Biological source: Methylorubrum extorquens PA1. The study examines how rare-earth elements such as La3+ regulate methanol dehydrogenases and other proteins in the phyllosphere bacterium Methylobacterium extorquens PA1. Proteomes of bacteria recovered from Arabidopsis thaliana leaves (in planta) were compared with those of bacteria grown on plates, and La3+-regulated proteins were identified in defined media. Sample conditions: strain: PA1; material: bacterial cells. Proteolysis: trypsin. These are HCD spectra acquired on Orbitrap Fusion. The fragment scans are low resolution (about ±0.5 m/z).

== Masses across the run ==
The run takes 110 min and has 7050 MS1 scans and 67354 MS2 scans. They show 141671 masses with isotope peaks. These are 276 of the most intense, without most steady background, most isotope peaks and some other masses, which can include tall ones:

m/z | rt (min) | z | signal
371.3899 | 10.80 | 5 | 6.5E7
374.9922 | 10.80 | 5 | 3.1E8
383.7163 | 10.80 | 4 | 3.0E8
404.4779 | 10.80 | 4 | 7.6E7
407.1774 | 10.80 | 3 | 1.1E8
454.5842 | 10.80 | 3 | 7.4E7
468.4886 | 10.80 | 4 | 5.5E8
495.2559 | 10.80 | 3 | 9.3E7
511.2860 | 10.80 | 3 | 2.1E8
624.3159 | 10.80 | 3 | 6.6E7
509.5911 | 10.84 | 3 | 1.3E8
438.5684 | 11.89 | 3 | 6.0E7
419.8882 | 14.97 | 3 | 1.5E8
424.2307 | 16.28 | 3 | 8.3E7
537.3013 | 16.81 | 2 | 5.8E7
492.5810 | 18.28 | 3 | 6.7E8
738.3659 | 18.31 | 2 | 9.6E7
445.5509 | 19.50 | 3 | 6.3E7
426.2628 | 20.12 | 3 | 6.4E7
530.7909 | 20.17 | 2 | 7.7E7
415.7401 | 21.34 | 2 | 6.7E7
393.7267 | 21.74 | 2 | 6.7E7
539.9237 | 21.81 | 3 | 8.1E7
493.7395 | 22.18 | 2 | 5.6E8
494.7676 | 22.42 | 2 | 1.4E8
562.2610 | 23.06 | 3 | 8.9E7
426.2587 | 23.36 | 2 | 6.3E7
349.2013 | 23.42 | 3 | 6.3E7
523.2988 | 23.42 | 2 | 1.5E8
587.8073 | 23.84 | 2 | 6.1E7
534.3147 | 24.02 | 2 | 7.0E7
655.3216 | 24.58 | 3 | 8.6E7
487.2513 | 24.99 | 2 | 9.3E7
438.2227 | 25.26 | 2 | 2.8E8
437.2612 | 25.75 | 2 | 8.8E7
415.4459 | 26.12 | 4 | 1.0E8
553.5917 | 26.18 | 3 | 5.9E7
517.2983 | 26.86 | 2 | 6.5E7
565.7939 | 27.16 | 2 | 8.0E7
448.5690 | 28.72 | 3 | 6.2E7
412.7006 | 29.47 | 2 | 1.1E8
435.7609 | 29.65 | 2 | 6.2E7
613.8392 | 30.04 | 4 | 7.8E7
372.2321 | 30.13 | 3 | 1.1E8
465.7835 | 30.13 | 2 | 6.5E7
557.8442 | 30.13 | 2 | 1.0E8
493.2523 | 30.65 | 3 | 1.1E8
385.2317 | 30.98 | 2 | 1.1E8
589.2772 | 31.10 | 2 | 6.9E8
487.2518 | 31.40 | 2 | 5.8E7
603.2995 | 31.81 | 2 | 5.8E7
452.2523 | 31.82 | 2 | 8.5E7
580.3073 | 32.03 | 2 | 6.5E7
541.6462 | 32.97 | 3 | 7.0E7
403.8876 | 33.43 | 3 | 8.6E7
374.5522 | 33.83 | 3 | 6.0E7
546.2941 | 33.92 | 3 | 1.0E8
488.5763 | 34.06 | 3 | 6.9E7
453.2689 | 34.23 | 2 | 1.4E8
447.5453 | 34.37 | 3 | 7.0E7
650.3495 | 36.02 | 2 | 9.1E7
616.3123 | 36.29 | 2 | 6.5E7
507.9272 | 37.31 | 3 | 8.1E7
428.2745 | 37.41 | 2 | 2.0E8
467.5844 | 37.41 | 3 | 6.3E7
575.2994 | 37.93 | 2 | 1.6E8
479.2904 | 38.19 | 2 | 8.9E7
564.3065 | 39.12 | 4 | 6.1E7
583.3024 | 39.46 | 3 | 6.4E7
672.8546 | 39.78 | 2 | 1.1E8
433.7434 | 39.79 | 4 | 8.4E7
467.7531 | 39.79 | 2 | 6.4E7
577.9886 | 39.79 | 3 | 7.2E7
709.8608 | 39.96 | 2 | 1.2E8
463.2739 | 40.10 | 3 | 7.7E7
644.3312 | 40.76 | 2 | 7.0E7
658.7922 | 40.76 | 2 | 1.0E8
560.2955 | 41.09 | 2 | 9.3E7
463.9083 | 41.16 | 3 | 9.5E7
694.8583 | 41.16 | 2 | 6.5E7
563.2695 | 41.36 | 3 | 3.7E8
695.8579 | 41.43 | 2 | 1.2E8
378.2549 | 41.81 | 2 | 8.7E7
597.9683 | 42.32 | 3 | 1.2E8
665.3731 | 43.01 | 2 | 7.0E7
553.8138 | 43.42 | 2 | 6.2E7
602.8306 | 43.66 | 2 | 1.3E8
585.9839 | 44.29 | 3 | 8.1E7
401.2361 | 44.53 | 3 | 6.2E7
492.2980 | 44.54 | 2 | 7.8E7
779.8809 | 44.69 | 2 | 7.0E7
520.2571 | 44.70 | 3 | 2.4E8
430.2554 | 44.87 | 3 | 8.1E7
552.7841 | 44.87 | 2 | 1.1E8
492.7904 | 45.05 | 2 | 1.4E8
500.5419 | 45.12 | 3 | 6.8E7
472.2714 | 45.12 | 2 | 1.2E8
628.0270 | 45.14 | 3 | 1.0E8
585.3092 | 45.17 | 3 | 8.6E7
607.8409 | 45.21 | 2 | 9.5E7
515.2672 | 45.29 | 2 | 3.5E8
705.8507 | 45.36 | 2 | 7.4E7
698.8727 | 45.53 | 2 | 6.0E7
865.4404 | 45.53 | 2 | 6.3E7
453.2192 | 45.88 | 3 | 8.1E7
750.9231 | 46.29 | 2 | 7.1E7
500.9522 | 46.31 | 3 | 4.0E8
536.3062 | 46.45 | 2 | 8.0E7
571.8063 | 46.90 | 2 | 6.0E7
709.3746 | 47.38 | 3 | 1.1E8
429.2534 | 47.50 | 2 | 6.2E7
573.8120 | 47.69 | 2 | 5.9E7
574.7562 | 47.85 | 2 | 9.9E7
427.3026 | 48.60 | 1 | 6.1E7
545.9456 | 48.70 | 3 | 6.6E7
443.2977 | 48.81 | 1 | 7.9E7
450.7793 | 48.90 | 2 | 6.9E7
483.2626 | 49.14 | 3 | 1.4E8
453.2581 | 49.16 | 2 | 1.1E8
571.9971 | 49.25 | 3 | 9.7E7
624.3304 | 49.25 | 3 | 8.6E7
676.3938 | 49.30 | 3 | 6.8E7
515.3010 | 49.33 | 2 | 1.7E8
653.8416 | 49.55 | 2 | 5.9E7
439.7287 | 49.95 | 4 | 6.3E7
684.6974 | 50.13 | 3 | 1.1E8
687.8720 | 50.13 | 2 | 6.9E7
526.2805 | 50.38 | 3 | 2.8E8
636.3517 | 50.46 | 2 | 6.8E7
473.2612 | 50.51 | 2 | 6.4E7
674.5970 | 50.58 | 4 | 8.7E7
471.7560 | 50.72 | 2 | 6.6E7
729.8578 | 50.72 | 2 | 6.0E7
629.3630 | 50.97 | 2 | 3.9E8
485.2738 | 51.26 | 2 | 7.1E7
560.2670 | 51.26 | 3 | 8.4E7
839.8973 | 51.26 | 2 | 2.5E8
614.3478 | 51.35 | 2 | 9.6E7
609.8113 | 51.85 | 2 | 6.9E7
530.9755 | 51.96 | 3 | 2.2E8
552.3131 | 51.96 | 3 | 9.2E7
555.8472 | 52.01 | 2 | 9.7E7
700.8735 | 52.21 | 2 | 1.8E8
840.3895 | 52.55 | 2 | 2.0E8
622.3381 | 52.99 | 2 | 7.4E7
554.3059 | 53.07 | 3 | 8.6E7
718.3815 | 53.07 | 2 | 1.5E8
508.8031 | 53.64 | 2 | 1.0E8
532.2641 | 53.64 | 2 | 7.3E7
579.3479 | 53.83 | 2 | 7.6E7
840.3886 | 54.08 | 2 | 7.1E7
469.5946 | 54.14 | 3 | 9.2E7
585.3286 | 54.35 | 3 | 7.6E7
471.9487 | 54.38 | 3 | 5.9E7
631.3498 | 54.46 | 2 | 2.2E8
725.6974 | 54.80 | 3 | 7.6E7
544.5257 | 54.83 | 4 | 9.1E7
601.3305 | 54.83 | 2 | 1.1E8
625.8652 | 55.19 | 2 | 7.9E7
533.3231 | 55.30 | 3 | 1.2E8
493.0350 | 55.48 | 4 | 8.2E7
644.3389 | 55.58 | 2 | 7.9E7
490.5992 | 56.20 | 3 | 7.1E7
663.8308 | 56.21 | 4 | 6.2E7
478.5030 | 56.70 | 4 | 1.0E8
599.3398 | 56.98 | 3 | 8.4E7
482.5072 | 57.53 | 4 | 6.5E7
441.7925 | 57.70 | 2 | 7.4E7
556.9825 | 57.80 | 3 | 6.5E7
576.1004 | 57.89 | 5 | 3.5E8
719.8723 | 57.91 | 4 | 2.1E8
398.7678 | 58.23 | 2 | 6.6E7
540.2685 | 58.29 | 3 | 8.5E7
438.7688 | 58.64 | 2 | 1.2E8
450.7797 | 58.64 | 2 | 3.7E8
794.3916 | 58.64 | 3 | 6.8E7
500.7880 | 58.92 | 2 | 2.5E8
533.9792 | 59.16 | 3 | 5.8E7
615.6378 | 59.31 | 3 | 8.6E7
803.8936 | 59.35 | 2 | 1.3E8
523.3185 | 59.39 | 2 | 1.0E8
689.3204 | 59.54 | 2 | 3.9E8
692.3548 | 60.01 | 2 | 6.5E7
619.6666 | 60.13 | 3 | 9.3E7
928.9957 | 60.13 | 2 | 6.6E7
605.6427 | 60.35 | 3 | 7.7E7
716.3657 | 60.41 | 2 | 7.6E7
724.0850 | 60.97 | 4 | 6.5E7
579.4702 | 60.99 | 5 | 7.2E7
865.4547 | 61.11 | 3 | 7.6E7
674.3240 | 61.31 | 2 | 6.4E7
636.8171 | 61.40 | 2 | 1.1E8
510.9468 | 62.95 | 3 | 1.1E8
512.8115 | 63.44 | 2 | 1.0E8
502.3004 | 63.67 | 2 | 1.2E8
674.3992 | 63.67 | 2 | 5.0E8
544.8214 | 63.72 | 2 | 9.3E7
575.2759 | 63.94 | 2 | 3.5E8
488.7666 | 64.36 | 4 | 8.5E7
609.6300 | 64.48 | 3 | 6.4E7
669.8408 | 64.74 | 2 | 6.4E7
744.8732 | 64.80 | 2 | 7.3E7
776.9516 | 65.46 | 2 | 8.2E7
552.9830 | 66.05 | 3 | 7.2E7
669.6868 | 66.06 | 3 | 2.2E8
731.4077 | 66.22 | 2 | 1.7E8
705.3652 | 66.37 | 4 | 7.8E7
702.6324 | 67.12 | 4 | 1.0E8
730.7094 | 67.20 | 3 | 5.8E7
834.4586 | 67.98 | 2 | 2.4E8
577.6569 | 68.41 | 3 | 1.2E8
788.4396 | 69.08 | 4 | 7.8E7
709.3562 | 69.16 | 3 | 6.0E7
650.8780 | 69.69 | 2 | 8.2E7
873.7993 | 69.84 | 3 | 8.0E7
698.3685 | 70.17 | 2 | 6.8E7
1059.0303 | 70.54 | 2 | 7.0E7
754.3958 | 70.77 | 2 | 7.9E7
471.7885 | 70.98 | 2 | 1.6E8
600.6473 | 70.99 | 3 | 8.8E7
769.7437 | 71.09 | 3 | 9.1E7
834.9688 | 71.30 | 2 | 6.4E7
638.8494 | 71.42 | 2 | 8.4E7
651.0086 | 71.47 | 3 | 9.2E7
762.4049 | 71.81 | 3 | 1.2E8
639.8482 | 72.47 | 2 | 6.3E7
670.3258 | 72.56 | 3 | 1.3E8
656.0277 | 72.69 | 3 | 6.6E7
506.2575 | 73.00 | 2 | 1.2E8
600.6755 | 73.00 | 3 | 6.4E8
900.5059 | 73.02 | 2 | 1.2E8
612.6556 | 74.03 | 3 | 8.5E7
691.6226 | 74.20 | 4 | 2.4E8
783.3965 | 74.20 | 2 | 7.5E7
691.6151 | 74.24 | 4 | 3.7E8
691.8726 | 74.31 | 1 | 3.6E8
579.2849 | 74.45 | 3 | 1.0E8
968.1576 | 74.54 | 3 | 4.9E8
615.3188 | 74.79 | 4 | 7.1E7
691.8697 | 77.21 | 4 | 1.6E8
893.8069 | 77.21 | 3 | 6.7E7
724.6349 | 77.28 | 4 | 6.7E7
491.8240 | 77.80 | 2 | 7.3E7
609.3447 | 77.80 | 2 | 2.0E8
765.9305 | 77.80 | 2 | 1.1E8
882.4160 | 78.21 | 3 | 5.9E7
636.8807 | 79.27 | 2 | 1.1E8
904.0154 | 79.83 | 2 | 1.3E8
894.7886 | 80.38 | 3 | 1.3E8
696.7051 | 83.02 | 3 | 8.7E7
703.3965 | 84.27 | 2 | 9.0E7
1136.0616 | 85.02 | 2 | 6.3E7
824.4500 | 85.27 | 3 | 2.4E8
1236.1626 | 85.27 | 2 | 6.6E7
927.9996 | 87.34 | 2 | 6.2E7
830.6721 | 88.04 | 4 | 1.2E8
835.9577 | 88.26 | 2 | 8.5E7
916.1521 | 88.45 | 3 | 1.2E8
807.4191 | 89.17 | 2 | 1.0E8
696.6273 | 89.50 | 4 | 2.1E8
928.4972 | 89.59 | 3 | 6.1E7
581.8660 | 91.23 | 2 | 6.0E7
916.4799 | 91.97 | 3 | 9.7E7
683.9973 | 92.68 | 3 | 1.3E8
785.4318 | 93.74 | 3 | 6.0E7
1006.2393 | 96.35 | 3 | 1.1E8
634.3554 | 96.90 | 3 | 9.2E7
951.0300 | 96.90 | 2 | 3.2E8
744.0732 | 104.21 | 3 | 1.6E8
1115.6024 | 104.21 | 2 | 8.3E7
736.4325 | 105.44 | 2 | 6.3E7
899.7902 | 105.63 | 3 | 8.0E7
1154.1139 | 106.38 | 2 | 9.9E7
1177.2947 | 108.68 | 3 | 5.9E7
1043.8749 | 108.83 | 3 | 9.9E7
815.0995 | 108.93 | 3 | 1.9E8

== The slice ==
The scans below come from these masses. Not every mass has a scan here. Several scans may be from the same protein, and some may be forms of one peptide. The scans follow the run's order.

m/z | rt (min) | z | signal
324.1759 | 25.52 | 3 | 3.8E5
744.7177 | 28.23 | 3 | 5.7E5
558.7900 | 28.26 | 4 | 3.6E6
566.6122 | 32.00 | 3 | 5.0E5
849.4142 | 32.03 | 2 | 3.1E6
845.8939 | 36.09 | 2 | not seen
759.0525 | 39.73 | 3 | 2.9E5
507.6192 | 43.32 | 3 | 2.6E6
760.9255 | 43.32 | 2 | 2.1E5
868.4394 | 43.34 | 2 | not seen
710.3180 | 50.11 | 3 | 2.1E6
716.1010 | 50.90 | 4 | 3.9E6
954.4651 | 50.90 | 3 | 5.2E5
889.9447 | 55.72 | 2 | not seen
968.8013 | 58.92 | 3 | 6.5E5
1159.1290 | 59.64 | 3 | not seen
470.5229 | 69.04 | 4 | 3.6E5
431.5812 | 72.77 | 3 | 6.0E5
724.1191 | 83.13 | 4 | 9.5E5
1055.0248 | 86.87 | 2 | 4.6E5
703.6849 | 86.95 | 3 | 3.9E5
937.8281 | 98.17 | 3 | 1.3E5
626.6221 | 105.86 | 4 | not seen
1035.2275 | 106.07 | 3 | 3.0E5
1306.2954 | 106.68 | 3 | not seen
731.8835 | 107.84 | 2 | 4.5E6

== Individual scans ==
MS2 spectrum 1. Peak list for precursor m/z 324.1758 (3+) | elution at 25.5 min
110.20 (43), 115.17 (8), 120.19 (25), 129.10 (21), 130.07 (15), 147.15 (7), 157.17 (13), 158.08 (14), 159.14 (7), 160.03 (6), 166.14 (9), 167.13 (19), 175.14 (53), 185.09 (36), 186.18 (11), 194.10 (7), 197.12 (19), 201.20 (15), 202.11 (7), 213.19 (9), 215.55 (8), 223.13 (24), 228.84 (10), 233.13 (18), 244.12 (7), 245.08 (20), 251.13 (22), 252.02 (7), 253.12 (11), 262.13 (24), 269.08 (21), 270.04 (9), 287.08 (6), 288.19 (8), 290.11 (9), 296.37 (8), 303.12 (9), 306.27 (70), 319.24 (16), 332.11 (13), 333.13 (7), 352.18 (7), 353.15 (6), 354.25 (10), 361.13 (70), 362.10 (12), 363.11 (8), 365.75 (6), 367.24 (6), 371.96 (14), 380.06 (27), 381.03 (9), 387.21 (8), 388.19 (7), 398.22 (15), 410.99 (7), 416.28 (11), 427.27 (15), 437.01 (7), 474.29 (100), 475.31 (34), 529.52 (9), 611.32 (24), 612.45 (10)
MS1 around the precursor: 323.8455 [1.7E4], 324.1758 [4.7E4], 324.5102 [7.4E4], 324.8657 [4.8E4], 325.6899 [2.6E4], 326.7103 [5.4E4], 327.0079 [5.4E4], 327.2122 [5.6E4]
Peaks accounted for:
m/z 175.14: y1+ +R
m/z 262.13: y2+ +S
m/z 361.13: y3+ +V
m/z 474.29: y4+ +L
m/z 611.32: y5+ +H
m/z 306.27: y5++
m/z 371.96: y6++ +M
m/z 158.08: y1-NH3+
m/z 244.12: y2-H2O+
m/z 245.08: y2-NH3+
m/z 332.11: a3+
m/z 110.20: imm. H
m/z 362.10: y3+ 13C
m/z 475.31: y4+ 13C
m/z 612.45: y5+ 13C
Match: VEMHLVSR (very strong)

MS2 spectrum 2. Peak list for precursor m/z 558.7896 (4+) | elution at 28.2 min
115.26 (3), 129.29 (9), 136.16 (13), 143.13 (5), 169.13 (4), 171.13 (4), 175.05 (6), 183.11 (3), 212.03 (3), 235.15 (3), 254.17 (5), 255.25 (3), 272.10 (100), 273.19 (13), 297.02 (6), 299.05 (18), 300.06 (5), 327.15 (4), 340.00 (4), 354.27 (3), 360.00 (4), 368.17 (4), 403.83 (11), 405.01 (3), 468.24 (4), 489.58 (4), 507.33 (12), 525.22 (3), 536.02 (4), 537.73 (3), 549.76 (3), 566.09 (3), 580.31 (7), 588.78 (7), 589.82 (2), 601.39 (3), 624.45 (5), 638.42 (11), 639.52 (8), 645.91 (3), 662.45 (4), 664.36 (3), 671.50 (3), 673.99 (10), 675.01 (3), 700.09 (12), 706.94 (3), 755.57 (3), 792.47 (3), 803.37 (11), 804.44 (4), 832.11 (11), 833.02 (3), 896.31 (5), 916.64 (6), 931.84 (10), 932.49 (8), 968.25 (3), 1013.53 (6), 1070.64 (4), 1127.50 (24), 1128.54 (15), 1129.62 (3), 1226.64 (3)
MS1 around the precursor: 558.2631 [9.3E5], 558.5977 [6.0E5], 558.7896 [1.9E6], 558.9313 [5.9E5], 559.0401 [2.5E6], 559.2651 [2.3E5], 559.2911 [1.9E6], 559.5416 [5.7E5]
Peaks accounted for:
m/z 175.05: y1+ +R
m/z 272.10: y2+ +P
m/z 537.73: y9++
m/z 671.50: y12++ +GPI
m/z 700.09: y13++ +G
m/z 171.13: b2+ +VA
m/z 299.05: b3+ +K
m/z 638.42: b7+
m/z 507.33: b5-NH3+
m/z 143.13: a2+
Match: VAKPQGGPVGGPISDREEADPR (strong)

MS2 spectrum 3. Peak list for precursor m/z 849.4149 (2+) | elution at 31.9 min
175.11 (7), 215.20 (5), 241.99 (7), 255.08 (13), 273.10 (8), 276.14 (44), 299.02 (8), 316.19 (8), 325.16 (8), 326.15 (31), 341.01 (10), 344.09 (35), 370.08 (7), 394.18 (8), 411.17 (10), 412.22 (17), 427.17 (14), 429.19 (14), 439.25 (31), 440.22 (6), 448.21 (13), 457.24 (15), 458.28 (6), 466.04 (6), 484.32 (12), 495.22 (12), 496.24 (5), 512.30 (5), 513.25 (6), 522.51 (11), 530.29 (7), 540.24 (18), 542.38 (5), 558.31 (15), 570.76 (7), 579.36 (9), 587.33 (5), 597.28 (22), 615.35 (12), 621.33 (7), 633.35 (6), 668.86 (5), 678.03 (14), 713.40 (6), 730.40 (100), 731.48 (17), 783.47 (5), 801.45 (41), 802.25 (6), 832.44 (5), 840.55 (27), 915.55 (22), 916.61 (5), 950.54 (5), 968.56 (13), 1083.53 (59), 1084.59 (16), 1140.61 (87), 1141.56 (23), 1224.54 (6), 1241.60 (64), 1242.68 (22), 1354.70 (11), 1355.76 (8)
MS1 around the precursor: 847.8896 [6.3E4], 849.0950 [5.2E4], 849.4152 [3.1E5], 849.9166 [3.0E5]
Peaks accounted for:
m/z 175.11: y1+ +R
m/z 276.14: y2+ +T
m/z 448.21: y4+ +GD
m/z 633.35: y6+ +GQ
m/z 730.40: y7+ +P
m/z 801.45: y8+ +A
m/z 915.55: y9+ +N
m/z 1083.53: y11+ +PA
m/z 542.38: y11++
m/z 1140.61: y12+ +G
m/z 570.76: y12++
m/z 1241.60: y13+ +T
m/z 621.33: y13++
m/z 1354.70: y14+ +L
m/z 678.03: y14++
m/z 273.10: b4+
m/z 344.09: b5+ +A
m/z 457.24: b6+ +L
m/z 558.31: b7+ +T
m/z 615.35: b8+ +G
m/z 968.56: b12+
m/z 1224.54: y13-NH3+
m/z 668.86: y14-H2O++
m/z 255.08: b4-H2O+
m/z 326.15: b5-H2O+
m/z 439.25: b6-H2O+
m/z 540.24: b7-H2O+
m/z 597.28: b8-H2O+
m/z 950.54: b12-H2O+
m/z 316.19: a5+
m/z 429.19: a6+
m/z 530.29: a7+
m/z 587.33: a8+
m/z 840.55: p-H2O++
m/z 731.48: y7+ 13C
m/z 916.61: y9+ 13C
m/z 1084.59: y11+ 13C
m/z 1141.56: y12+ 13C
m/z 1242.68: y13+ 13C
m/z 1355.76: y14+ 13C
Match: SGAGALTGPANAPGQGDTR (very strong)

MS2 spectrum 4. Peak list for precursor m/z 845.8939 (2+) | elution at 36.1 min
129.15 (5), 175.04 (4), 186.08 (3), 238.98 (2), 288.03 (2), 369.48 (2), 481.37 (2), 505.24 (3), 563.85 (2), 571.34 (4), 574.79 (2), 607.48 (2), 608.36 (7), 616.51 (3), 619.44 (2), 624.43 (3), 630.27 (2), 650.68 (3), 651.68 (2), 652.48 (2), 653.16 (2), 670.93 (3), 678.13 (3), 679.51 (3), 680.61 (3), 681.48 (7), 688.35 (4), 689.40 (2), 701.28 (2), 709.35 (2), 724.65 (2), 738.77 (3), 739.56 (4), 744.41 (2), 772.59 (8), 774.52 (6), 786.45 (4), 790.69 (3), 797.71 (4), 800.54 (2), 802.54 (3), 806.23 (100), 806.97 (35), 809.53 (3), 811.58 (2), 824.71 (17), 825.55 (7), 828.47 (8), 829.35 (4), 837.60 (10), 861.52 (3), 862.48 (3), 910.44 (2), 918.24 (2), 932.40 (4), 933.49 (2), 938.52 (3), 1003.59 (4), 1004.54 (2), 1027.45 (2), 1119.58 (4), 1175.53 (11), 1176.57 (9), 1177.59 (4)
Peaks accounted for:
m/z 175.04: y1+ +R
m/z 630.27: y6+
m/z 861.52: y8+ +AC(+57.02)
m/z 932.40: y9+ +A
m/z 1003.59: y10+ +A
m/z 1175.53: y12+ +GD
m/z 652.48: y13++ +K
m/z 688.35: b7+
m/z 772.59: y7-H2O+
m/z 933.49: y9+ 13C
m/z 1004.54: y10+ 13C
m/z 1176.57: y12+ 13C
Match: (+43.01)-TADGKGDAAAC(+57.02)EAAIAR (very weak)

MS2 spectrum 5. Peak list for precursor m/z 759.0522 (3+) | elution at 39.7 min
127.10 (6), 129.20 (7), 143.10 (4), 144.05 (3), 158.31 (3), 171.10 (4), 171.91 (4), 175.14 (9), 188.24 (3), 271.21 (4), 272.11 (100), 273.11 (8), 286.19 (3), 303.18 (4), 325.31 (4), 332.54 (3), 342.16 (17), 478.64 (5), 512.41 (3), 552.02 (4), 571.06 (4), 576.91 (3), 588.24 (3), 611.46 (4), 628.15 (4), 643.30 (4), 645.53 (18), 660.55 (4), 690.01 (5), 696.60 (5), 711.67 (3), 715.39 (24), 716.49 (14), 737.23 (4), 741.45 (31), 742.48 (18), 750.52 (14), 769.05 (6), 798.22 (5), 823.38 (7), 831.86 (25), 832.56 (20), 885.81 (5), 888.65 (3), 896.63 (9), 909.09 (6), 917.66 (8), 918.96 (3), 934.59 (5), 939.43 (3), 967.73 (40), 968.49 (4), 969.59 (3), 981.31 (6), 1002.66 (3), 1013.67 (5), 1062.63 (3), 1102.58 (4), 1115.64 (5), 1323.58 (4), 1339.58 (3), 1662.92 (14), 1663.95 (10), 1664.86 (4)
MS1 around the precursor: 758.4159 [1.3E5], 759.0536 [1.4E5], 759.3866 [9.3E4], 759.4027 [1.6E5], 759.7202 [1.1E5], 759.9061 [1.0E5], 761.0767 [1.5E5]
Peaks accounted for:
m/z 175.14: y1+ +R
m/z 272.11: y2+ +P
m/z 798.22: y15++
m/z 918.96: y18++ +QGG
m/z 967.73: y19++ +P
m/z 143.10: b1+ +(+43.01)-V
m/z 342.16: b3+ +AK
m/z 934.59: b10+
m/z 1002.66: b20++
m/z 1323.58: y12-H2O+
m/z 750.52: a8+
Match: (+43.01)-VAKPQGGPVGGPISDREEADPR (very weak)

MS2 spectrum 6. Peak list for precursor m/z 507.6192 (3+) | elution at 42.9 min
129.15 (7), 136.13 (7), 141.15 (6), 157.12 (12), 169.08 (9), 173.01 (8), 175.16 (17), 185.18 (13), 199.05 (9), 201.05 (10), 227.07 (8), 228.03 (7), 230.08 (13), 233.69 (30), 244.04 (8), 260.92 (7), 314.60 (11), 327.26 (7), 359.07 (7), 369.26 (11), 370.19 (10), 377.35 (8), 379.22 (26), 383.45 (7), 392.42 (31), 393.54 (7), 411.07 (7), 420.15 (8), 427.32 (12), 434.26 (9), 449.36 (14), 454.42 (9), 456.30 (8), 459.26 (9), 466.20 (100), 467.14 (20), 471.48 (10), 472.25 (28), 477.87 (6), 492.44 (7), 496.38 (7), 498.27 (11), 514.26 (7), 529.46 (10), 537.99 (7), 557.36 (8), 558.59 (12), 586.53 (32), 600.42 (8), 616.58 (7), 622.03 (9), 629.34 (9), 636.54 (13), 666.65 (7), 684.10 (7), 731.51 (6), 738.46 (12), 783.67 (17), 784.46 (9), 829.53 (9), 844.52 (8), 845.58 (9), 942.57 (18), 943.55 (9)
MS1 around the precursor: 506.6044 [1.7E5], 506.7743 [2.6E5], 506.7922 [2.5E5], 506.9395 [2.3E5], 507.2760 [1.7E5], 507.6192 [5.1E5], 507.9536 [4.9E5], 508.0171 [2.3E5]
Peaks accounted for:
m/z 175.16: y1+ +R
m/z 369.26: y3+ +PP
m/z 185.18: y3++
m/z 466.20: y4+ +P
m/z 233.69: y4++
m/z 636.54: y6+ +GL
m/z 600.42: b6+
m/z 942.57: b10+
m/z 157.12: y1-H2O+
m/z 434.26: b9-H2O++
m/z 467.14: y4+ 13C
m/z 943.55: b10+ 13C
Match: LGGKEDLTAGLPPPR (very strong)

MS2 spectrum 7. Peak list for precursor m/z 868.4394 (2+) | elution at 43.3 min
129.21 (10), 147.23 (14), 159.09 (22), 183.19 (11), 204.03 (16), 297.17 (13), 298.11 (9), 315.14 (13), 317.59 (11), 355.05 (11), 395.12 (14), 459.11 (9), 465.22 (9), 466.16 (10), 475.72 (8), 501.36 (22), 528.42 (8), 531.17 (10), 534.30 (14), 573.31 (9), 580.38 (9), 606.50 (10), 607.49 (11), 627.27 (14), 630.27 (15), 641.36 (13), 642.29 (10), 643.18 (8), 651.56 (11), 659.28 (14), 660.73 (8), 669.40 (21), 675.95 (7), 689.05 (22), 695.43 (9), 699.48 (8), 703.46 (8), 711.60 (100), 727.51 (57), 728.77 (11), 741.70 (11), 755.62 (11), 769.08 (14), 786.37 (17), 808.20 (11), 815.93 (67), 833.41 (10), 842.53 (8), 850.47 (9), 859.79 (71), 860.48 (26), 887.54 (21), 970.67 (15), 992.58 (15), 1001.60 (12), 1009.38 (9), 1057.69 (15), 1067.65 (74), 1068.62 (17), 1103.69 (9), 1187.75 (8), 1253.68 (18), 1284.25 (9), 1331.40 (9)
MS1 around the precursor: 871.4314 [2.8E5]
Peaks accounted for:
m/z 501.36: y4+
m/z 727.51: y6+ +PE
m/z 842.53: y7+ +D
m/z 970.67: y8+ +K
m/z 1067.65: y9+ +P
m/z 534.30: y9++
m/z 1253.68: y10+ +W
m/z 711.60: y12++ +PA
m/z 769.08: y13++ +D
m/z 315.14: b3+ +QAD
m/z 669.40: b6+ +PAW
m/z 183.19: b2-NH3+
m/z 297.17: b3-H2O+
m/z 395.12: b4-NH3+
m/z 465.22: b5-H2O+
m/z 466.16: b5-NH3+
m/z 992.58: b9-NH3+
m/z 641.36: a6+
m/z 859.79: p-H2O++
m/z 159.09: imm. W
m/z 1068.62: y9+ 13C
Match: QADPAWPKDPEVVQR (very strong)

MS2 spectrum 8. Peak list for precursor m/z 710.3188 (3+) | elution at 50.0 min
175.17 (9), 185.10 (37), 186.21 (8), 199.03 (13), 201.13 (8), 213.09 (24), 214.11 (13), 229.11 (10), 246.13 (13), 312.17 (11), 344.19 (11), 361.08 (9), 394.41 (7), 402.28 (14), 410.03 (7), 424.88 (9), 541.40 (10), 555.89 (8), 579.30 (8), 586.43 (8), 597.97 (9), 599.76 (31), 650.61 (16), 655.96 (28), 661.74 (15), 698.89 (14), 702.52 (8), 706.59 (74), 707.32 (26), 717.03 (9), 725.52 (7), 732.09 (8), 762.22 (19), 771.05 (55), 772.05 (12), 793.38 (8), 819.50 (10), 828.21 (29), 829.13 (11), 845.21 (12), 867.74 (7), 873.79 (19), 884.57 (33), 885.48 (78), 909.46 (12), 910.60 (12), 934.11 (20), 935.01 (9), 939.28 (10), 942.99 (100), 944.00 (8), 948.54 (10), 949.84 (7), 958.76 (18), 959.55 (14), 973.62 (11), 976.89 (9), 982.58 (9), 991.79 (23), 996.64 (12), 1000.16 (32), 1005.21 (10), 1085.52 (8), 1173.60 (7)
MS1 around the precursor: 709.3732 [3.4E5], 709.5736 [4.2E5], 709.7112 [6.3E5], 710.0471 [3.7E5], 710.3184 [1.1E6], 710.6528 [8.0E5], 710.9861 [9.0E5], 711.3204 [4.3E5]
Peaks accounted for:
m/z 175.17: y1+ +R
m/z 424.88: y7++
m/z 555.89: y9++ +VY
m/z 599.76: y10++ +S
m/z 655.96: y11++ +L
m/z 706.59: y12++ +T
m/z 771.05: y13++ +E
m/z 828.21: y14++ +N
m/z 884.57: y15++ +N
m/z 246.13: b2+ +MN
m/z 361.08: b3+ +D
m/z 702.52: y6-NH3+
Match: MNDNNETLSVYEMEAGRR (very strong)

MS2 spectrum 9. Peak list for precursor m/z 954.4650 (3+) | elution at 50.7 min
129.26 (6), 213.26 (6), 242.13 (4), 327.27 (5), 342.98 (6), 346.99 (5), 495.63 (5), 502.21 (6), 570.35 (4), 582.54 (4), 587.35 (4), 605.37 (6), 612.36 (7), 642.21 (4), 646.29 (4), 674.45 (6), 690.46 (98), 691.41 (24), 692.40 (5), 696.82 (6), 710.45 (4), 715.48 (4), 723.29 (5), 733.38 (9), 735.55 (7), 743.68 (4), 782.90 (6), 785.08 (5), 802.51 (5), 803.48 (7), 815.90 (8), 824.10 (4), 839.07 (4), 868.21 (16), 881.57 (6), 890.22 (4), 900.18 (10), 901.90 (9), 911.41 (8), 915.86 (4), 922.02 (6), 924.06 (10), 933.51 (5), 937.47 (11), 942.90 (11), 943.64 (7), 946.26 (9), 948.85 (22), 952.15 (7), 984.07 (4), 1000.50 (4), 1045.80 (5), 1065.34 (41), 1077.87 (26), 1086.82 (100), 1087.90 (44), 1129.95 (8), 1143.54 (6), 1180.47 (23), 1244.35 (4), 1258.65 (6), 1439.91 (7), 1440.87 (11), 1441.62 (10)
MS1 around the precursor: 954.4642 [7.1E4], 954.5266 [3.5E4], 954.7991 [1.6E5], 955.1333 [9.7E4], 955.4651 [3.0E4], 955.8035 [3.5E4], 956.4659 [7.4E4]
Peaks accounted for:
m/z 690.46: y6+
m/z 1065.34: y19++
m/z 1129.95: y20++ +E
m/z 1180.47: y21++ +T
m/z 1244.35: y22++ +K
m/z 868.21: y23+++ +D
m/z 901.90: y24+++ +T
m/z 733.38: b7+
m/z 1258.65: b12+
m/z 922.02: b17++
m/z 1086.82: b20++ +LTD
m/z 242.13: b3-H2O+
m/z 587.35: b6-NH3+
m/z 715.48: b7-H2O+
m/z 1077.87: b20-H2O++
m/z 948.85: p-H2O+++
m/z 691.41: y6+ 13C
Match: GTTDKTEPSLVEPDRDTLTDPPTGYR (strong)

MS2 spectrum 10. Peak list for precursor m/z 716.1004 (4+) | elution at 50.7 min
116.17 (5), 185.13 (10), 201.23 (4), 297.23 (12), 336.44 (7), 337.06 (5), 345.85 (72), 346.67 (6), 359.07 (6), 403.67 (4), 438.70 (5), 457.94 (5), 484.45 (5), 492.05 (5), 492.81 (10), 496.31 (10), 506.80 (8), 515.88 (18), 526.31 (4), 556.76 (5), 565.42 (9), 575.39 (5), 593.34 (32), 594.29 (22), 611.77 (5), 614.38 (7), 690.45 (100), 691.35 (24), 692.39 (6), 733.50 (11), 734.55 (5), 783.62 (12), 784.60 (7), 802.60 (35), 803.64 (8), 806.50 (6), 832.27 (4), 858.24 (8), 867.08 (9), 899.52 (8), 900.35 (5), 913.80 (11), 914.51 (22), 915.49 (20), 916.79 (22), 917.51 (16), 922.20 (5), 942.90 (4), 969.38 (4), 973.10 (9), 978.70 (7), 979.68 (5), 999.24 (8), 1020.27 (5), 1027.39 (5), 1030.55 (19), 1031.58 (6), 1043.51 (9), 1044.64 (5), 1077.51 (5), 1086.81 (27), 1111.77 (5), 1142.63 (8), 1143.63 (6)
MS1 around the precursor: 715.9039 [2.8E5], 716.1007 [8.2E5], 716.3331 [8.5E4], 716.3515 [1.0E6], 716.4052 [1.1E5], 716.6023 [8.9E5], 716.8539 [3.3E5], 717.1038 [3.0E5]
Same neutral mass as scan 9, in a different charge state and at about the same time. Shared peaks include scan 9's b7+, b17++, b20++ and y6+.
Peaks accounted for:
m/z 496.31: y4+
m/z 593.34: y5+ +P
m/z 297.23: y5++
m/z 690.45: y6+ +P
m/z 345.85: y6++
m/z 802.60: y14++
m/z 867.08: y15++ +E
m/z 916.79: y16++ +V
m/z 973.10: y17++ +L
m/z 733.50: b7+
m/z 917.51: b9+ +PS
m/z 1030.55: b10+ +L
m/z 515.88: b10++
m/z 565.42: b11++ +V
m/z 922.20: b17++
m/z 978.70: b18++ +L
m/z 1086.81: b20++ +TD
m/z 575.39: y5-H2O+
m/z 899.52: b9-H2O+
m/z 691.35: y6+ 13C
m/z 734.55: b7+ 13C
m/z 900.35: b9-H2O+ 13C
m/z 1031.58: b10+ 13C
Match: GTTDKTEPSLVEPDRDTLTDPPTGYR (strong)

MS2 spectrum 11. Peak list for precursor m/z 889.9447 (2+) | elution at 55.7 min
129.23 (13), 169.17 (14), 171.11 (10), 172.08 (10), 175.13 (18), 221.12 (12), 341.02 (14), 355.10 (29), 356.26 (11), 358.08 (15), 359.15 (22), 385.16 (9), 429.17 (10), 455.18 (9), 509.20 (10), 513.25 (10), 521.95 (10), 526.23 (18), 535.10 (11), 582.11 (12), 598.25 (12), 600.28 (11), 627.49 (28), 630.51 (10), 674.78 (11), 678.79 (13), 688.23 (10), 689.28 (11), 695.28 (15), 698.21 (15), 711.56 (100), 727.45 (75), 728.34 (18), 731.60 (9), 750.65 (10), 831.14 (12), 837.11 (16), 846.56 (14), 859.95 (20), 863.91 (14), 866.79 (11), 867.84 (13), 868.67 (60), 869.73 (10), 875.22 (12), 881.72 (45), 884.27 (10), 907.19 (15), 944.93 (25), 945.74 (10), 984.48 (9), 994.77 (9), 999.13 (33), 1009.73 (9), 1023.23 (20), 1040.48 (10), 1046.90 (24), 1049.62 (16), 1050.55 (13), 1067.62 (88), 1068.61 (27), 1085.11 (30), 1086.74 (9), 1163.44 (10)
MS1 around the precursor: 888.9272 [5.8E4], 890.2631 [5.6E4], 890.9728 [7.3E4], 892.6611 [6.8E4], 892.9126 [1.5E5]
Compared with scan 7, the neutral mass is about 43.01 Da heavier. The peaks in common include that scan's y6+, y9+ and y12++. Shifted by that mass: that scan's b3+ to 358.08.
Peaks accounted for:
m/z 175.13: y1+ +R
m/z 630.51: y5+
m/z 727.45: y6+ +P
m/z 1067.62: y9+ +PKD
m/z 627.49: y10++ +W
m/z 711.56: y12++ +PA
m/z 172.08: b1+ +(+43.01)-Q
m/z 358.08: b3+ +AD
m/z 455.18: b4+ +P
m/z 526.23: b5+ +A
m/z 1049.62: y9-H2O+
m/z 341.02: b3-NH3+
m/z 509.20: b5-NH3+
m/z 695.28: b6-NH3+
m/z 728.34: y6+ 13C
m/z 1068.61: y9+ 13C
Match: (+43.01)-QADPAWPKDPEVVQR (strong)

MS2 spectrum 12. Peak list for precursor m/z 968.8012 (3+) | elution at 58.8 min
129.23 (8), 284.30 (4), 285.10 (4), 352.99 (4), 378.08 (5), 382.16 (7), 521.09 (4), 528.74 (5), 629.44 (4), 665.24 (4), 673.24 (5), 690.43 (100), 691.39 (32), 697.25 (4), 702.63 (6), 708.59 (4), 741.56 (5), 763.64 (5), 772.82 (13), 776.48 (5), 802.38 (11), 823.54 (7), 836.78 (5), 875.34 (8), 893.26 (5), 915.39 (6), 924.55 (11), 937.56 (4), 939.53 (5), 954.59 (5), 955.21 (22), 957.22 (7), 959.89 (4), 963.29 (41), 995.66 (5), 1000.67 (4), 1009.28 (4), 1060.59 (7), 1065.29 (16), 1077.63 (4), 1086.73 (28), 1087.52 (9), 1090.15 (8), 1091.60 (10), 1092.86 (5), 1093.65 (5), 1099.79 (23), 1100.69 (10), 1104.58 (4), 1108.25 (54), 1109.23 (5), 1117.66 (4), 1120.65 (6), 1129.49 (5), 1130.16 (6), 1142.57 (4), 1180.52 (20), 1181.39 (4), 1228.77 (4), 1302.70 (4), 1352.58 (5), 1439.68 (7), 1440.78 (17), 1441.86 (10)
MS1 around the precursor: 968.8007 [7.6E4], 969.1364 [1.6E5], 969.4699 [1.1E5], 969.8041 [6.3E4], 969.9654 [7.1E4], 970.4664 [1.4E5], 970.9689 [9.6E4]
Peaks accounted for:
m/z 690.43: y6+
m/z 802.38: y14++
m/z 1065.29: y19++
m/z 1129.49: y20++ +E
m/z 1180.52: y21++ +T
m/z 776.48: b7+
m/z 1108.25: b20++
m/z 378.08: y3-NH3+
m/z 673.24: y6-NH3+
m/z 691.39: y6+ 13C
Match: (+43.01)-GTTDKTEPSLVEPDRDTLTDPPTGYR (very weak)

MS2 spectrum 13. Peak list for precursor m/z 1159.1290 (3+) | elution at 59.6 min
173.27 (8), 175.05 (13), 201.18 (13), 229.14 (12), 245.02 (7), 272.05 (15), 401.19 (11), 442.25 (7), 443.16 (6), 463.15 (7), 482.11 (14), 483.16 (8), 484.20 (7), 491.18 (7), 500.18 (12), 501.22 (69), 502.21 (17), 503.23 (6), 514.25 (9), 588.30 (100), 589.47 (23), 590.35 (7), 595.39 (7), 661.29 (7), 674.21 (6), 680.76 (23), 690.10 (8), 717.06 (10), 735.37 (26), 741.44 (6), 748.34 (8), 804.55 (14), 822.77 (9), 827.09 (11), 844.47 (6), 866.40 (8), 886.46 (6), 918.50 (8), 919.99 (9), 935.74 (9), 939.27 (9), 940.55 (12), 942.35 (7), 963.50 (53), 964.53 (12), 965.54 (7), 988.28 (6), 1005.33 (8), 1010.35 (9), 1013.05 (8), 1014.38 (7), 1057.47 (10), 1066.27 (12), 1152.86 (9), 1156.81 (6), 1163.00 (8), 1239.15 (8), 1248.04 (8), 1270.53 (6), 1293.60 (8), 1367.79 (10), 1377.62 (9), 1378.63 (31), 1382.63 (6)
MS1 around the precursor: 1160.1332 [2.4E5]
Peaks accounted for: no assignments
Match: no confident match

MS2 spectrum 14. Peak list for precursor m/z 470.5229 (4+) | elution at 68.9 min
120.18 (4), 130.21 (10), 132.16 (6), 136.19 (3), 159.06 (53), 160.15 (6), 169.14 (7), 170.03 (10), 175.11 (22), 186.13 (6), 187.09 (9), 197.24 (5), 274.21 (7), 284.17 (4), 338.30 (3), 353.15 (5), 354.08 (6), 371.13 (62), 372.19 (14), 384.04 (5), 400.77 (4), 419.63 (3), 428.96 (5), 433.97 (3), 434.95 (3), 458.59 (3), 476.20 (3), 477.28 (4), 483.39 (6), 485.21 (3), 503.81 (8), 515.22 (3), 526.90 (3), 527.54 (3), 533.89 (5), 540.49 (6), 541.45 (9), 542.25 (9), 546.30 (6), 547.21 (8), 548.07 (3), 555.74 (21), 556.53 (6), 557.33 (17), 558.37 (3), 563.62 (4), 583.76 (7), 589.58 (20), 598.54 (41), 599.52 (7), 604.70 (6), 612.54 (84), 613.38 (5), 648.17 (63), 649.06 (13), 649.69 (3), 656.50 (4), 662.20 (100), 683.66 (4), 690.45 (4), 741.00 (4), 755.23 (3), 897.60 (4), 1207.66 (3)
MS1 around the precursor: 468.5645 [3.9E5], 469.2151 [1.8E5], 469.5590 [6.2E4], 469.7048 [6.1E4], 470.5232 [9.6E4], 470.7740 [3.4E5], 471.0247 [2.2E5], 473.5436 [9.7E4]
Peaks accounted for:
m/z 175.11: y1+ +R
m/z 274.21: y2+ +V
m/z 371.13: y3+ +P
m/z 186.13: y3++
m/z 557.33: y4+ +W
m/z 656.50: y5+ +V
m/z 483.39: y8++ +PVL
m/z 683.66: y11++ +FPR
m/z 589.58: y14+++ +EDR
m/z 555.74: b9++
m/z 612.54: b10++ +L
m/z 662.20: b11++ +V
m/z 503.81: b12+++ +W
m/z 547.21: b9-H2O++ or b9-NH3++
m/z 120.18: imm. F
m/z 159.06: imm. W
m/z 372.19: y3+ 13C
m/z 558.37: y4+ 13C
Match: LEDRFPRPVLVWPVR (very strong)

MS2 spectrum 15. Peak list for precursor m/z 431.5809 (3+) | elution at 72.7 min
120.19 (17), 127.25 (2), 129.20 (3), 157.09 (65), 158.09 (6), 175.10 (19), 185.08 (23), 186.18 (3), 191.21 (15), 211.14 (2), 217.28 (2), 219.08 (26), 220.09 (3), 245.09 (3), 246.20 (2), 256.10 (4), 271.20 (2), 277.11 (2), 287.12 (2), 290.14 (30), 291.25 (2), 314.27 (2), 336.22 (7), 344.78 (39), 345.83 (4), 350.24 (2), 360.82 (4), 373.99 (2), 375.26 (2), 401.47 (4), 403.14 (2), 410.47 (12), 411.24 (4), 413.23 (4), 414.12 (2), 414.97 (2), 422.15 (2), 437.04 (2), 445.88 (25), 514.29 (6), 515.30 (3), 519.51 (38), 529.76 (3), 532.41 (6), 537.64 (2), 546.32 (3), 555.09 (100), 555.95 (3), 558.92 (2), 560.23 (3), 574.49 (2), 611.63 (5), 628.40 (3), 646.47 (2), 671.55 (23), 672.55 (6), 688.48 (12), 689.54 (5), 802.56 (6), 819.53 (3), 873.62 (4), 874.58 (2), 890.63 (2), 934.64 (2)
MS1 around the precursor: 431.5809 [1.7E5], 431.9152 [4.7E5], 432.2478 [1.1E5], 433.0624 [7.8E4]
Peaks accounted for:
m/z 175.10: y1+ +R
m/z 688.48: y5+
m/z 344.78: y5++
m/z 819.53: y6+ +M
m/z 410.47: y6++
m/z 890.63: y7+ +A
m/z 445.88: y7++
m/z 519.51: y8++ +F
m/z 555.09: y9++ +A
m/z 611.63: y10++ +L
m/z 185.08: b2+ +AL
m/z 256.10: b3+ +A
m/z 157.09: a2+ or y1-H2O+
m/z 120.19: imm. F
m/z 689.54: y5+ 13C
Match: ALAFAMPFLRR (very strong)

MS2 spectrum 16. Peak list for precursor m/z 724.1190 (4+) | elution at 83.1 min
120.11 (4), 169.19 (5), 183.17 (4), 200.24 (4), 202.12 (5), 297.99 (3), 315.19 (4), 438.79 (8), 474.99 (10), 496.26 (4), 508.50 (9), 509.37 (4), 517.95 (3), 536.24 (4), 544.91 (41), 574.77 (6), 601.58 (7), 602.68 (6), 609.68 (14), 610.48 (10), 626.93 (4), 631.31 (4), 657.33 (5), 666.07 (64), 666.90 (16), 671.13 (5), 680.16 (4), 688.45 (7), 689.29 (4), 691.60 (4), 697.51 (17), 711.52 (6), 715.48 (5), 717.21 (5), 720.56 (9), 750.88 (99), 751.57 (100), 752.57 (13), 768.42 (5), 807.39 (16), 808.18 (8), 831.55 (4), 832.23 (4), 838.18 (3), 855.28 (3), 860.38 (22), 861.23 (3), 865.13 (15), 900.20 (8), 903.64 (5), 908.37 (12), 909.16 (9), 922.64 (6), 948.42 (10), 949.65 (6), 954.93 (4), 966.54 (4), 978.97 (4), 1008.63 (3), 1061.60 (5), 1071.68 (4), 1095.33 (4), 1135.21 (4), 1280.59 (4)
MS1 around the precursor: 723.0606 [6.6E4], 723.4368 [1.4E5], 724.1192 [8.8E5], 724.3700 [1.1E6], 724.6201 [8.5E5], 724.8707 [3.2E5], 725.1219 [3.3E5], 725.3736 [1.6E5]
Peaks accounted for:
m/z 496.26: y8++
m/z 544.91: y9++ +P
m/z 609.68: y10++ +E
m/z 666.07: y11++ +I
m/z 750.88: y13++ +GL
m/z 807.39: y14++ +L
m/z 908.37: y16++ +SN
m/z 860.38: y22+++
m/z 865.13: b7+
m/z 697.51: b12++
m/z 948.42: b8-H2O+
m/z 438.79: y7++ or y3+
m/z 120.11: imm. F
Match: EGEFMRDTLSNLGLIEPDRPAITYR (very strong)

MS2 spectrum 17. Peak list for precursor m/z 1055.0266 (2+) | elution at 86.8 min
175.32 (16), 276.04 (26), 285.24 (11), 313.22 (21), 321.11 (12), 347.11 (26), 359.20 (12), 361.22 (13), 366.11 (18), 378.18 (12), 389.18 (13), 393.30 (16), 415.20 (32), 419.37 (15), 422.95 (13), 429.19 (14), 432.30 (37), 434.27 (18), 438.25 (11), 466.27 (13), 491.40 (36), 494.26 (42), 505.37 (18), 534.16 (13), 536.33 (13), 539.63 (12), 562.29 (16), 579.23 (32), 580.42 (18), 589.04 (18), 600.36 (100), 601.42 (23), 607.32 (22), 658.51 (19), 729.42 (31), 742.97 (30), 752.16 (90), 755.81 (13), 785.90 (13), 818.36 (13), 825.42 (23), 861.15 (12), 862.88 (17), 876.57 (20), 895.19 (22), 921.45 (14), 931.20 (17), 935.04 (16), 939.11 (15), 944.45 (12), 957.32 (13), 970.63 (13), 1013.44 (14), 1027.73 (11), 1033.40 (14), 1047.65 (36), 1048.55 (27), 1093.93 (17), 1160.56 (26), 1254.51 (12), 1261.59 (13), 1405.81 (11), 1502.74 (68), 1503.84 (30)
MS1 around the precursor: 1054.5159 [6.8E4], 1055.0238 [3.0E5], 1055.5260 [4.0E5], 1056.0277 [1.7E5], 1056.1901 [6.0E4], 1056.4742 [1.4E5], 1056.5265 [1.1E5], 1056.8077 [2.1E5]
Peaks accounted for:
m/z 600.36: y6+
m/z 729.42: y7+ +E
m/z 876.57: y8+ +F
m/z 1047.65: y10+ +GN
m/z 1160.56: y11+ +I
m/z 1261.59: y12+ +T
m/z 1405.81: y14+ +GS
m/z 1502.74: y15+ +P
m/z 752.16: y15++
m/z 825.42: y16++ +F
m/z 313.22: b4+
m/z 607.32: b6+ +FF
m/z 429.19: y4-NH3+
m/z 742.97: y15-H2O++
m/z 285.24: a4+
m/z 432.30: a5+
m/z 601.42: y6+ 13C
m/z 1048.55: y10+ 13C
m/z 1503.84: y15+ 13C
Match: ALAGFFPGSTIGNFEPGEAAR (very strong)

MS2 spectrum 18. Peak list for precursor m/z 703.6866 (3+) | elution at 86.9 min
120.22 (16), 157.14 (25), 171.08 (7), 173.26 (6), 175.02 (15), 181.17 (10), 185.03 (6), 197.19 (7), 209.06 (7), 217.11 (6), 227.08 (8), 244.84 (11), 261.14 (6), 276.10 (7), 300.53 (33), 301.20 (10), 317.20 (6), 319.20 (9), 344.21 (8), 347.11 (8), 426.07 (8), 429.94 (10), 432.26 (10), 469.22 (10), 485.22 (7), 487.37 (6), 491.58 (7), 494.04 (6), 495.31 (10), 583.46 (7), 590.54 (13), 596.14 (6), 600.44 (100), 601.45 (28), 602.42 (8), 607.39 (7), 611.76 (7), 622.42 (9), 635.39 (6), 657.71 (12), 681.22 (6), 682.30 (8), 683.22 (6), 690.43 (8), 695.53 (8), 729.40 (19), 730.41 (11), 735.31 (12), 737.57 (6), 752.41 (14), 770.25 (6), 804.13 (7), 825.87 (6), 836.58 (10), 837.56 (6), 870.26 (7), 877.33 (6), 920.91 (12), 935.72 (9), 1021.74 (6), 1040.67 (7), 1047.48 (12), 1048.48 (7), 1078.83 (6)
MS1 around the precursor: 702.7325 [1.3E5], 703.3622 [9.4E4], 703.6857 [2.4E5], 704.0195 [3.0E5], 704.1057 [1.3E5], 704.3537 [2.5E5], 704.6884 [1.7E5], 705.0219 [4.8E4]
The same neutral mass as scan 17, in a different charge state and at about the same time. The peaks in common include that scan's b6+, y6+, y7+ and y10+.
Peaks accounted for:
m/z 175.02: y1+ +R
m/z 317.20: y3+ +AA
m/z 600.44: y6+ +PGE
m/z 300.53: y6++
m/z 729.40: y7+ +E
m/z 1047.48: y10+ +GNF
m/z 185.03: b2+ +AL
m/z 607.39: b6+
m/z 804.13: b16++
m/z 485.22: y5-H2O+
m/z 622.42: y12-H2O++
m/z 432.26: a5+
m/z 157.14: a2+ or y1-H2O+
m/z 120.22: imm. F
m/z 601.45: y6+ 13C
m/z 730.41: y7+ 13C
m/z 1048.48: y10+ 13C
Match: ALAGFFPGSTIGNFEPGEAAR (strong)

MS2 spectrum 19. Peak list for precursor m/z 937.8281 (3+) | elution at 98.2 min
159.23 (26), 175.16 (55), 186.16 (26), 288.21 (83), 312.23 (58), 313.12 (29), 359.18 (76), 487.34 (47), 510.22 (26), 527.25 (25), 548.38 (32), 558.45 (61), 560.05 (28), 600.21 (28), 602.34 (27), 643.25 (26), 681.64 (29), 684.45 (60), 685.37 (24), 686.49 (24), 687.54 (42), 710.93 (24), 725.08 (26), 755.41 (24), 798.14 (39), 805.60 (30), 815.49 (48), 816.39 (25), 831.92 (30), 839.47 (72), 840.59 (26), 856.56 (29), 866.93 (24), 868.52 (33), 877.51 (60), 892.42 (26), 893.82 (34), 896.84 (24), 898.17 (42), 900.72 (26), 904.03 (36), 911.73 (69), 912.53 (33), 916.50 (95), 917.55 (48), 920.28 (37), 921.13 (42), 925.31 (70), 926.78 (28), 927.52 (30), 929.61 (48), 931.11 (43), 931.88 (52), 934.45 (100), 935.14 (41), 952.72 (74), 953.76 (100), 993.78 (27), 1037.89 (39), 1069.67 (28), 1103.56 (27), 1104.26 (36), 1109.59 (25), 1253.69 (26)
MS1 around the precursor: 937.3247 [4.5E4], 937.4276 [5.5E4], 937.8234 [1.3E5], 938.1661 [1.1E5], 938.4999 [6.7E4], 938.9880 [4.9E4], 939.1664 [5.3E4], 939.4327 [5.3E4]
Peaks accounted for:
m/z 175.16: y1+ +R
m/z 288.21: y2+ +L
m/z 359.18: y3+ +A
m/z 487.34: y4+ +Q
m/z 558.45: y5+ +A
m/z 686.49: y6+ +Q
m/z 815.49: y7+ +E
m/z 916.50: y8+ +T
m/z 1104.26: y20++
m/z 839.47: b8+
m/z 892.42: b17++
m/z 1253.69: b24-H2O++
m/z 931.88: p-H2O+++
m/z 816.39: y7+ 13C
m/z 840.59: b8+ 13C
m/z 917.55: y8+ 13C
Match: HLPGLSAYIPVDVSGEFLTEQAQALR (very strong)

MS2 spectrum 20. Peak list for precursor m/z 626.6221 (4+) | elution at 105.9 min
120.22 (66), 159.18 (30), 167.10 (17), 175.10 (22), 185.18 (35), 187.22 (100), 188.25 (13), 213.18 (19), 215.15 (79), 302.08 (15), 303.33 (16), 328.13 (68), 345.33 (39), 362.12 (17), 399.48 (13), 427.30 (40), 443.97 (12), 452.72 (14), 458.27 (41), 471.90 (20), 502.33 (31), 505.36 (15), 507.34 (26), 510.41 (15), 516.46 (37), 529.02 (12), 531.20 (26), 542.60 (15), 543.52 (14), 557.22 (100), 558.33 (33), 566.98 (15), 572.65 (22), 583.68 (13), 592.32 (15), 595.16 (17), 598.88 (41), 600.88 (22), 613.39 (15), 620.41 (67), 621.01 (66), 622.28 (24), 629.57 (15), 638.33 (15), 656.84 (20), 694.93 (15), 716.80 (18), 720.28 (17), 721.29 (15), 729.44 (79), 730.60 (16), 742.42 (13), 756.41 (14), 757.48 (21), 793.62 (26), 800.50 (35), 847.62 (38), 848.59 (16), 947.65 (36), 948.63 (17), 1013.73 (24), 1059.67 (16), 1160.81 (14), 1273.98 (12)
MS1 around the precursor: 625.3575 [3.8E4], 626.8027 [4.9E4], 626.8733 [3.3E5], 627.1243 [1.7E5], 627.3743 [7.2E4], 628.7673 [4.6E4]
Peaks accounted for:
m/z 175.10: y1+ +R
m/z 345.33: y3+ +VA
m/z 458.27: y4+ +L
m/z 557.22: y5+ +V
m/z 729.44: y7+ +TA
m/z 800.50: y8+ +A
m/z 947.65: y9+ +F
m/z 215.15: b2+ +TL
m/z 328.13: b3+ +L
m/z 427.30: b4+ +V
m/z 1160.81: b11+
m/z 756.41: y15-H2O++
m/z 187.22: a2+
m/z 120.22: imm. F
m/z 558.33: y5+ 13C
m/z 730.60: y7+ 13C
m/z 948.63: y9+ 13C
Match: TLLVPVTLHDALPSVFATAVLVAR (very strong)

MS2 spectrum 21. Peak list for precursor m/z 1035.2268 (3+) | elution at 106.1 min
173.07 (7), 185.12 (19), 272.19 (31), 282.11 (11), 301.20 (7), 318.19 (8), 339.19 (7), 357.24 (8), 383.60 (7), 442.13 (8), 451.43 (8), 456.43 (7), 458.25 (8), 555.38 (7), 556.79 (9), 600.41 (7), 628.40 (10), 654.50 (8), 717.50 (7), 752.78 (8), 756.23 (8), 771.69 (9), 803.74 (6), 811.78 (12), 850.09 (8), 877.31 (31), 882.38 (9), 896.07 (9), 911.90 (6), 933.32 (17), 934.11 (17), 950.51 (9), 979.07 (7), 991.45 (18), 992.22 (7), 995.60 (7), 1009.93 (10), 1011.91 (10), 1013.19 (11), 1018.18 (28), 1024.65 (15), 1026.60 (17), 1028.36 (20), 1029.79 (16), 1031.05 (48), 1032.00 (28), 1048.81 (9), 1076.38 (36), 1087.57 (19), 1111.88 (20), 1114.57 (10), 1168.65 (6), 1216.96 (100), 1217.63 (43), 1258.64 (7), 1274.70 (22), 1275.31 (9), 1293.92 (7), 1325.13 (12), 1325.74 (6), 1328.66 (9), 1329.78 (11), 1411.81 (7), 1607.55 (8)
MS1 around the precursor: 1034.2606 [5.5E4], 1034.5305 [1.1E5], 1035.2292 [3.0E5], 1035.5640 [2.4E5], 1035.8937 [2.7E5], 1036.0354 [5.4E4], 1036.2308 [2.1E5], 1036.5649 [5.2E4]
Peaks accounted for:
m/z 771.69: y14++
m/z 877.31: y16++ +PN
m/z 933.32: y17++ +I
m/z 991.45: y18++ +D
m/z 1076.38: y20++ +GI
m/z 1111.88: y21++ +A
m/z 1216.96: y23++ +PL
m/z 811.78: y23+++
m/z 850.09: y24+++ +D
m/z 1325.13: y25++ +T
m/z 185.12: b2+ +LA
m/z 456.43: b5+ +VTA
m/z 882.38: b9+
m/z 600.41: y5-NH3+
m/z 1325.74: y12-H2O+
m/z 654.50: b7-H2O+
m/z 357.24: a4+
m/z 950.51: b19-NH3++ or b19-H2O++
Match: LAVTATDPLAGIDIPNVVREEGAALEALER (strong)

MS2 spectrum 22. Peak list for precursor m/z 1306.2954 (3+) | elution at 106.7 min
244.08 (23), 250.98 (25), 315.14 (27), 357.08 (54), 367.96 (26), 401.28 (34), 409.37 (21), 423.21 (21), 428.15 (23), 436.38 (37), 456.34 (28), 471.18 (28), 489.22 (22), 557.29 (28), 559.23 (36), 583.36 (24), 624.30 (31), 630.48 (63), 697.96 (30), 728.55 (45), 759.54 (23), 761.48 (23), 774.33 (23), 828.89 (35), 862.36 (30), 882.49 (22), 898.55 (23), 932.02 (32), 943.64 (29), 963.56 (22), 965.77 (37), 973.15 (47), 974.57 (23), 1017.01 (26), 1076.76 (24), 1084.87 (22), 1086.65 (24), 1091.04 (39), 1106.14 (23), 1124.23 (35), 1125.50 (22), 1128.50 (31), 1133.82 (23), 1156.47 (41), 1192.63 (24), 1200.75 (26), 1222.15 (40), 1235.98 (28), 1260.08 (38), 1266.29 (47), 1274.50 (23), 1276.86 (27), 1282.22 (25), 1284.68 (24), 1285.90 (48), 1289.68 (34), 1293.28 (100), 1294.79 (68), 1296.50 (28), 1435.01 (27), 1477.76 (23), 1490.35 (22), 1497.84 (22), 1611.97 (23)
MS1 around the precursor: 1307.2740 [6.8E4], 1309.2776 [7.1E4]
Peaks accounted for: no assignments
Match: no peptide assigned

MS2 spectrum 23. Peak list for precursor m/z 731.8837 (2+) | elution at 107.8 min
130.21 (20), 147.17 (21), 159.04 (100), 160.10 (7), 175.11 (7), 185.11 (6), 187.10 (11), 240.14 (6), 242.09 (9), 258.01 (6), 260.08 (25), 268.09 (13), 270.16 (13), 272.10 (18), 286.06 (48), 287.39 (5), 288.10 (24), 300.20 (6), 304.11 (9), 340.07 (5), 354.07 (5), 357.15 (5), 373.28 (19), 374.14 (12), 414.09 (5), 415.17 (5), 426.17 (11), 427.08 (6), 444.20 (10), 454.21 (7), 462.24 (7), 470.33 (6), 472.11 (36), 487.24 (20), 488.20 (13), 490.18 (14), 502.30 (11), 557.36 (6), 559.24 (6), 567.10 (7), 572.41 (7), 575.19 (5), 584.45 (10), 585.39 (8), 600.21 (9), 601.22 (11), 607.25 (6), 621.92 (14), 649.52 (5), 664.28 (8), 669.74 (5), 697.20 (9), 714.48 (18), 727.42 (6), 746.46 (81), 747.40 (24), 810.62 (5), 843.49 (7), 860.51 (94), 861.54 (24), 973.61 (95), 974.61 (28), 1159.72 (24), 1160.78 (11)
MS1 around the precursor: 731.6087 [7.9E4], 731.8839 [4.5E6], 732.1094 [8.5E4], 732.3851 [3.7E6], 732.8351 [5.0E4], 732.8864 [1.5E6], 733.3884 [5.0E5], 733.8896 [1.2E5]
Peaks accounted for:
m/z 147.17: y1+ +K
m/z 260.08: y2+ +L
m/z 373.28: y3+ +L
m/z 502.30: y4+ +E
m/z 649.52: y5+ +F
m/z 746.46: y6+ +P
m/z 860.51: y7+ +N
m/z 973.61: y8+ +L
m/z 487.24: y8++
m/z 1159.72: y9+ +W
m/z 304.11: b3+ +DST
m/z 490.18: b4+ +W
m/z 843.49: y7-NH3+
m/z 621.92: y10-H2O++
m/z 185.11: b2-H2O+
m/z 286.06: b3-H2O+
m/z 472.11: b4-H2O+
m/z 175.11: a2+
m/z 462.24: a4+
m/z 159.04: imm. W
m/z 747.40: y6+ 13C
m/z 861.54: y7+ 13C
m/z 974.61: y8+ 13C
m/z 1160.78: y9+ 13C
Match: DSTWLNPFELLK (very strong)

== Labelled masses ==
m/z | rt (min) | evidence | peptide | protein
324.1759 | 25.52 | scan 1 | VEMHLVSR | egtD
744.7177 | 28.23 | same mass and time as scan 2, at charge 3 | VAKPQGGPVGGPISDREEADPR | DUF3035 domain-containing protein (A0AAX3WLR7)
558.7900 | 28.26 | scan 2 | VAKPQGGPVGGPISDREEADPR | DUF3035 domain-containing protein (A0AAX3WLR7)
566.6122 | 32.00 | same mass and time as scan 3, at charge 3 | SGAGALTGPANAPGQGDTR | a variant or close relative of DUF3035 domain-containing protein (A0AAX3WLR7)
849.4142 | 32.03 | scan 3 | SGAGALTGPANAPGQGDTR | a variant or close relative of DUF3035 domain-containing protein (A0AAX3WLR7)
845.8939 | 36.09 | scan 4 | (+43.01)-TADGKGDAAAC(+57.02)EAAIAR (only a guess) | Uncharacterized protein (A0AAX3WGW8), if the peptide is right
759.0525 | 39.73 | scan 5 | (+43.01)-VAKPQGGPVGGPISDREEADPR (only a guess) | DUF3035 domain-containing protein (A0AAX3WLR7), if the peptide is right
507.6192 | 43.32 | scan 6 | LGGKEDLTAGLPPPR | DUF3035 domain-containing protein (A0AAX3WLR7)
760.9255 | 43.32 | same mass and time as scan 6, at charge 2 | LGGKEDLTAGLPPPR | DUF3035 domain-containing protein (A0AAX3WLR7)
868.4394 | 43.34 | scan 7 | QADPAWPKDPEVVQR | DUF3035 domain-containing protein (A0AAX3WLR7)
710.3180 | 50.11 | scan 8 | MNDNNETLSVYEMEAGRR | DUF3035 domain-containing protein (A0AAX3WLR7)
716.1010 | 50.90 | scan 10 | GTTDKTEPSLVEPDRDTLTDPPTGYR | DUF3035 domain-containing protein (A0AAX3WLR7)
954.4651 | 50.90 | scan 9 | GTTDKTEPSLVEPDRDTLTDPPTGYR | DUF3035 domain-containing protein (A0AAX3WLR7)
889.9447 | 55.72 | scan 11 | (+43.01)-QADPAWPKDPEVVQR | DUF3035 domain-containing protein (A0AAX3WLR7)
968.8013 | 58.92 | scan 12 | (+43.01)-GTTDKTEPSLVEPDRDTLTDPPTGYR (only a guess) | DUF3035 domain-containing protein (A0AAX3WLR7), if the peptide is right
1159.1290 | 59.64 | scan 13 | not assigned | -
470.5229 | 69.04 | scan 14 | LEDRFPRPVLVWPVR | xseA
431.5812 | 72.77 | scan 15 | ALAFAMPFLRR | Universal stress protein (A0A1S1P5Z4)
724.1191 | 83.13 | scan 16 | EGEFMRDTLSNLGLIEPDRPAITYR | DUF3035 domain-containing protein (A0AAX3WLR7)
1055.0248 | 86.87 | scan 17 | ALAGFFPGSTIGNFEPGEAAR | egtD
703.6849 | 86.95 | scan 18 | ALAGFFPGSTIGNFEPGEAAR | egtD
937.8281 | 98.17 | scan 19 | HLPGLSAYIPVDVSGEFLTEQAQALR | egtD
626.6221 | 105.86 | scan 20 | TLLVPVTLHDALPSVFATAVLVAR | Universal stress protein (A0A1S1P5Z4)
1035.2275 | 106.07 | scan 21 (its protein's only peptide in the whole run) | LAVTATDPLAGIDIPNVVREEGAALEALER | Response regulator SirA (A0A1S1NXZ2) (rests on one peptide)
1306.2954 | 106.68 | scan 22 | not assigned | -
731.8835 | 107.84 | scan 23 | DSTWLNPFELLK | DUF3035 domain-containing protein (A0AAX3WLR7)

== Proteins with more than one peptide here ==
- Scans 1, 17, 18 and 19: 3 peptides of L-histidine N(Alpha)-methyltransferase (egtD, A0AAX3WA41, Methylorubrum extorquens). These scans cover residues 104-129, 158-178 and 254-261 of its 325 residues.
- Scans 2, 3, 6, 7, 8, 9, 10, 11, 16 and 23: 8 peptides of DUF3035 domain-containing protein (KEC54_13090, A0AAX3WLR7, Methylorubrum extorquens) or of its close relatives. Scans 5 and 12 may belong here too.
- Scans 15 and 20: 2 peptides of Universal stress protein (BK022_10360, A0A1S1P5Z4, Methylorubrum extorquens). These scans cover residues 3-26 and 182-192 of its 287 residues.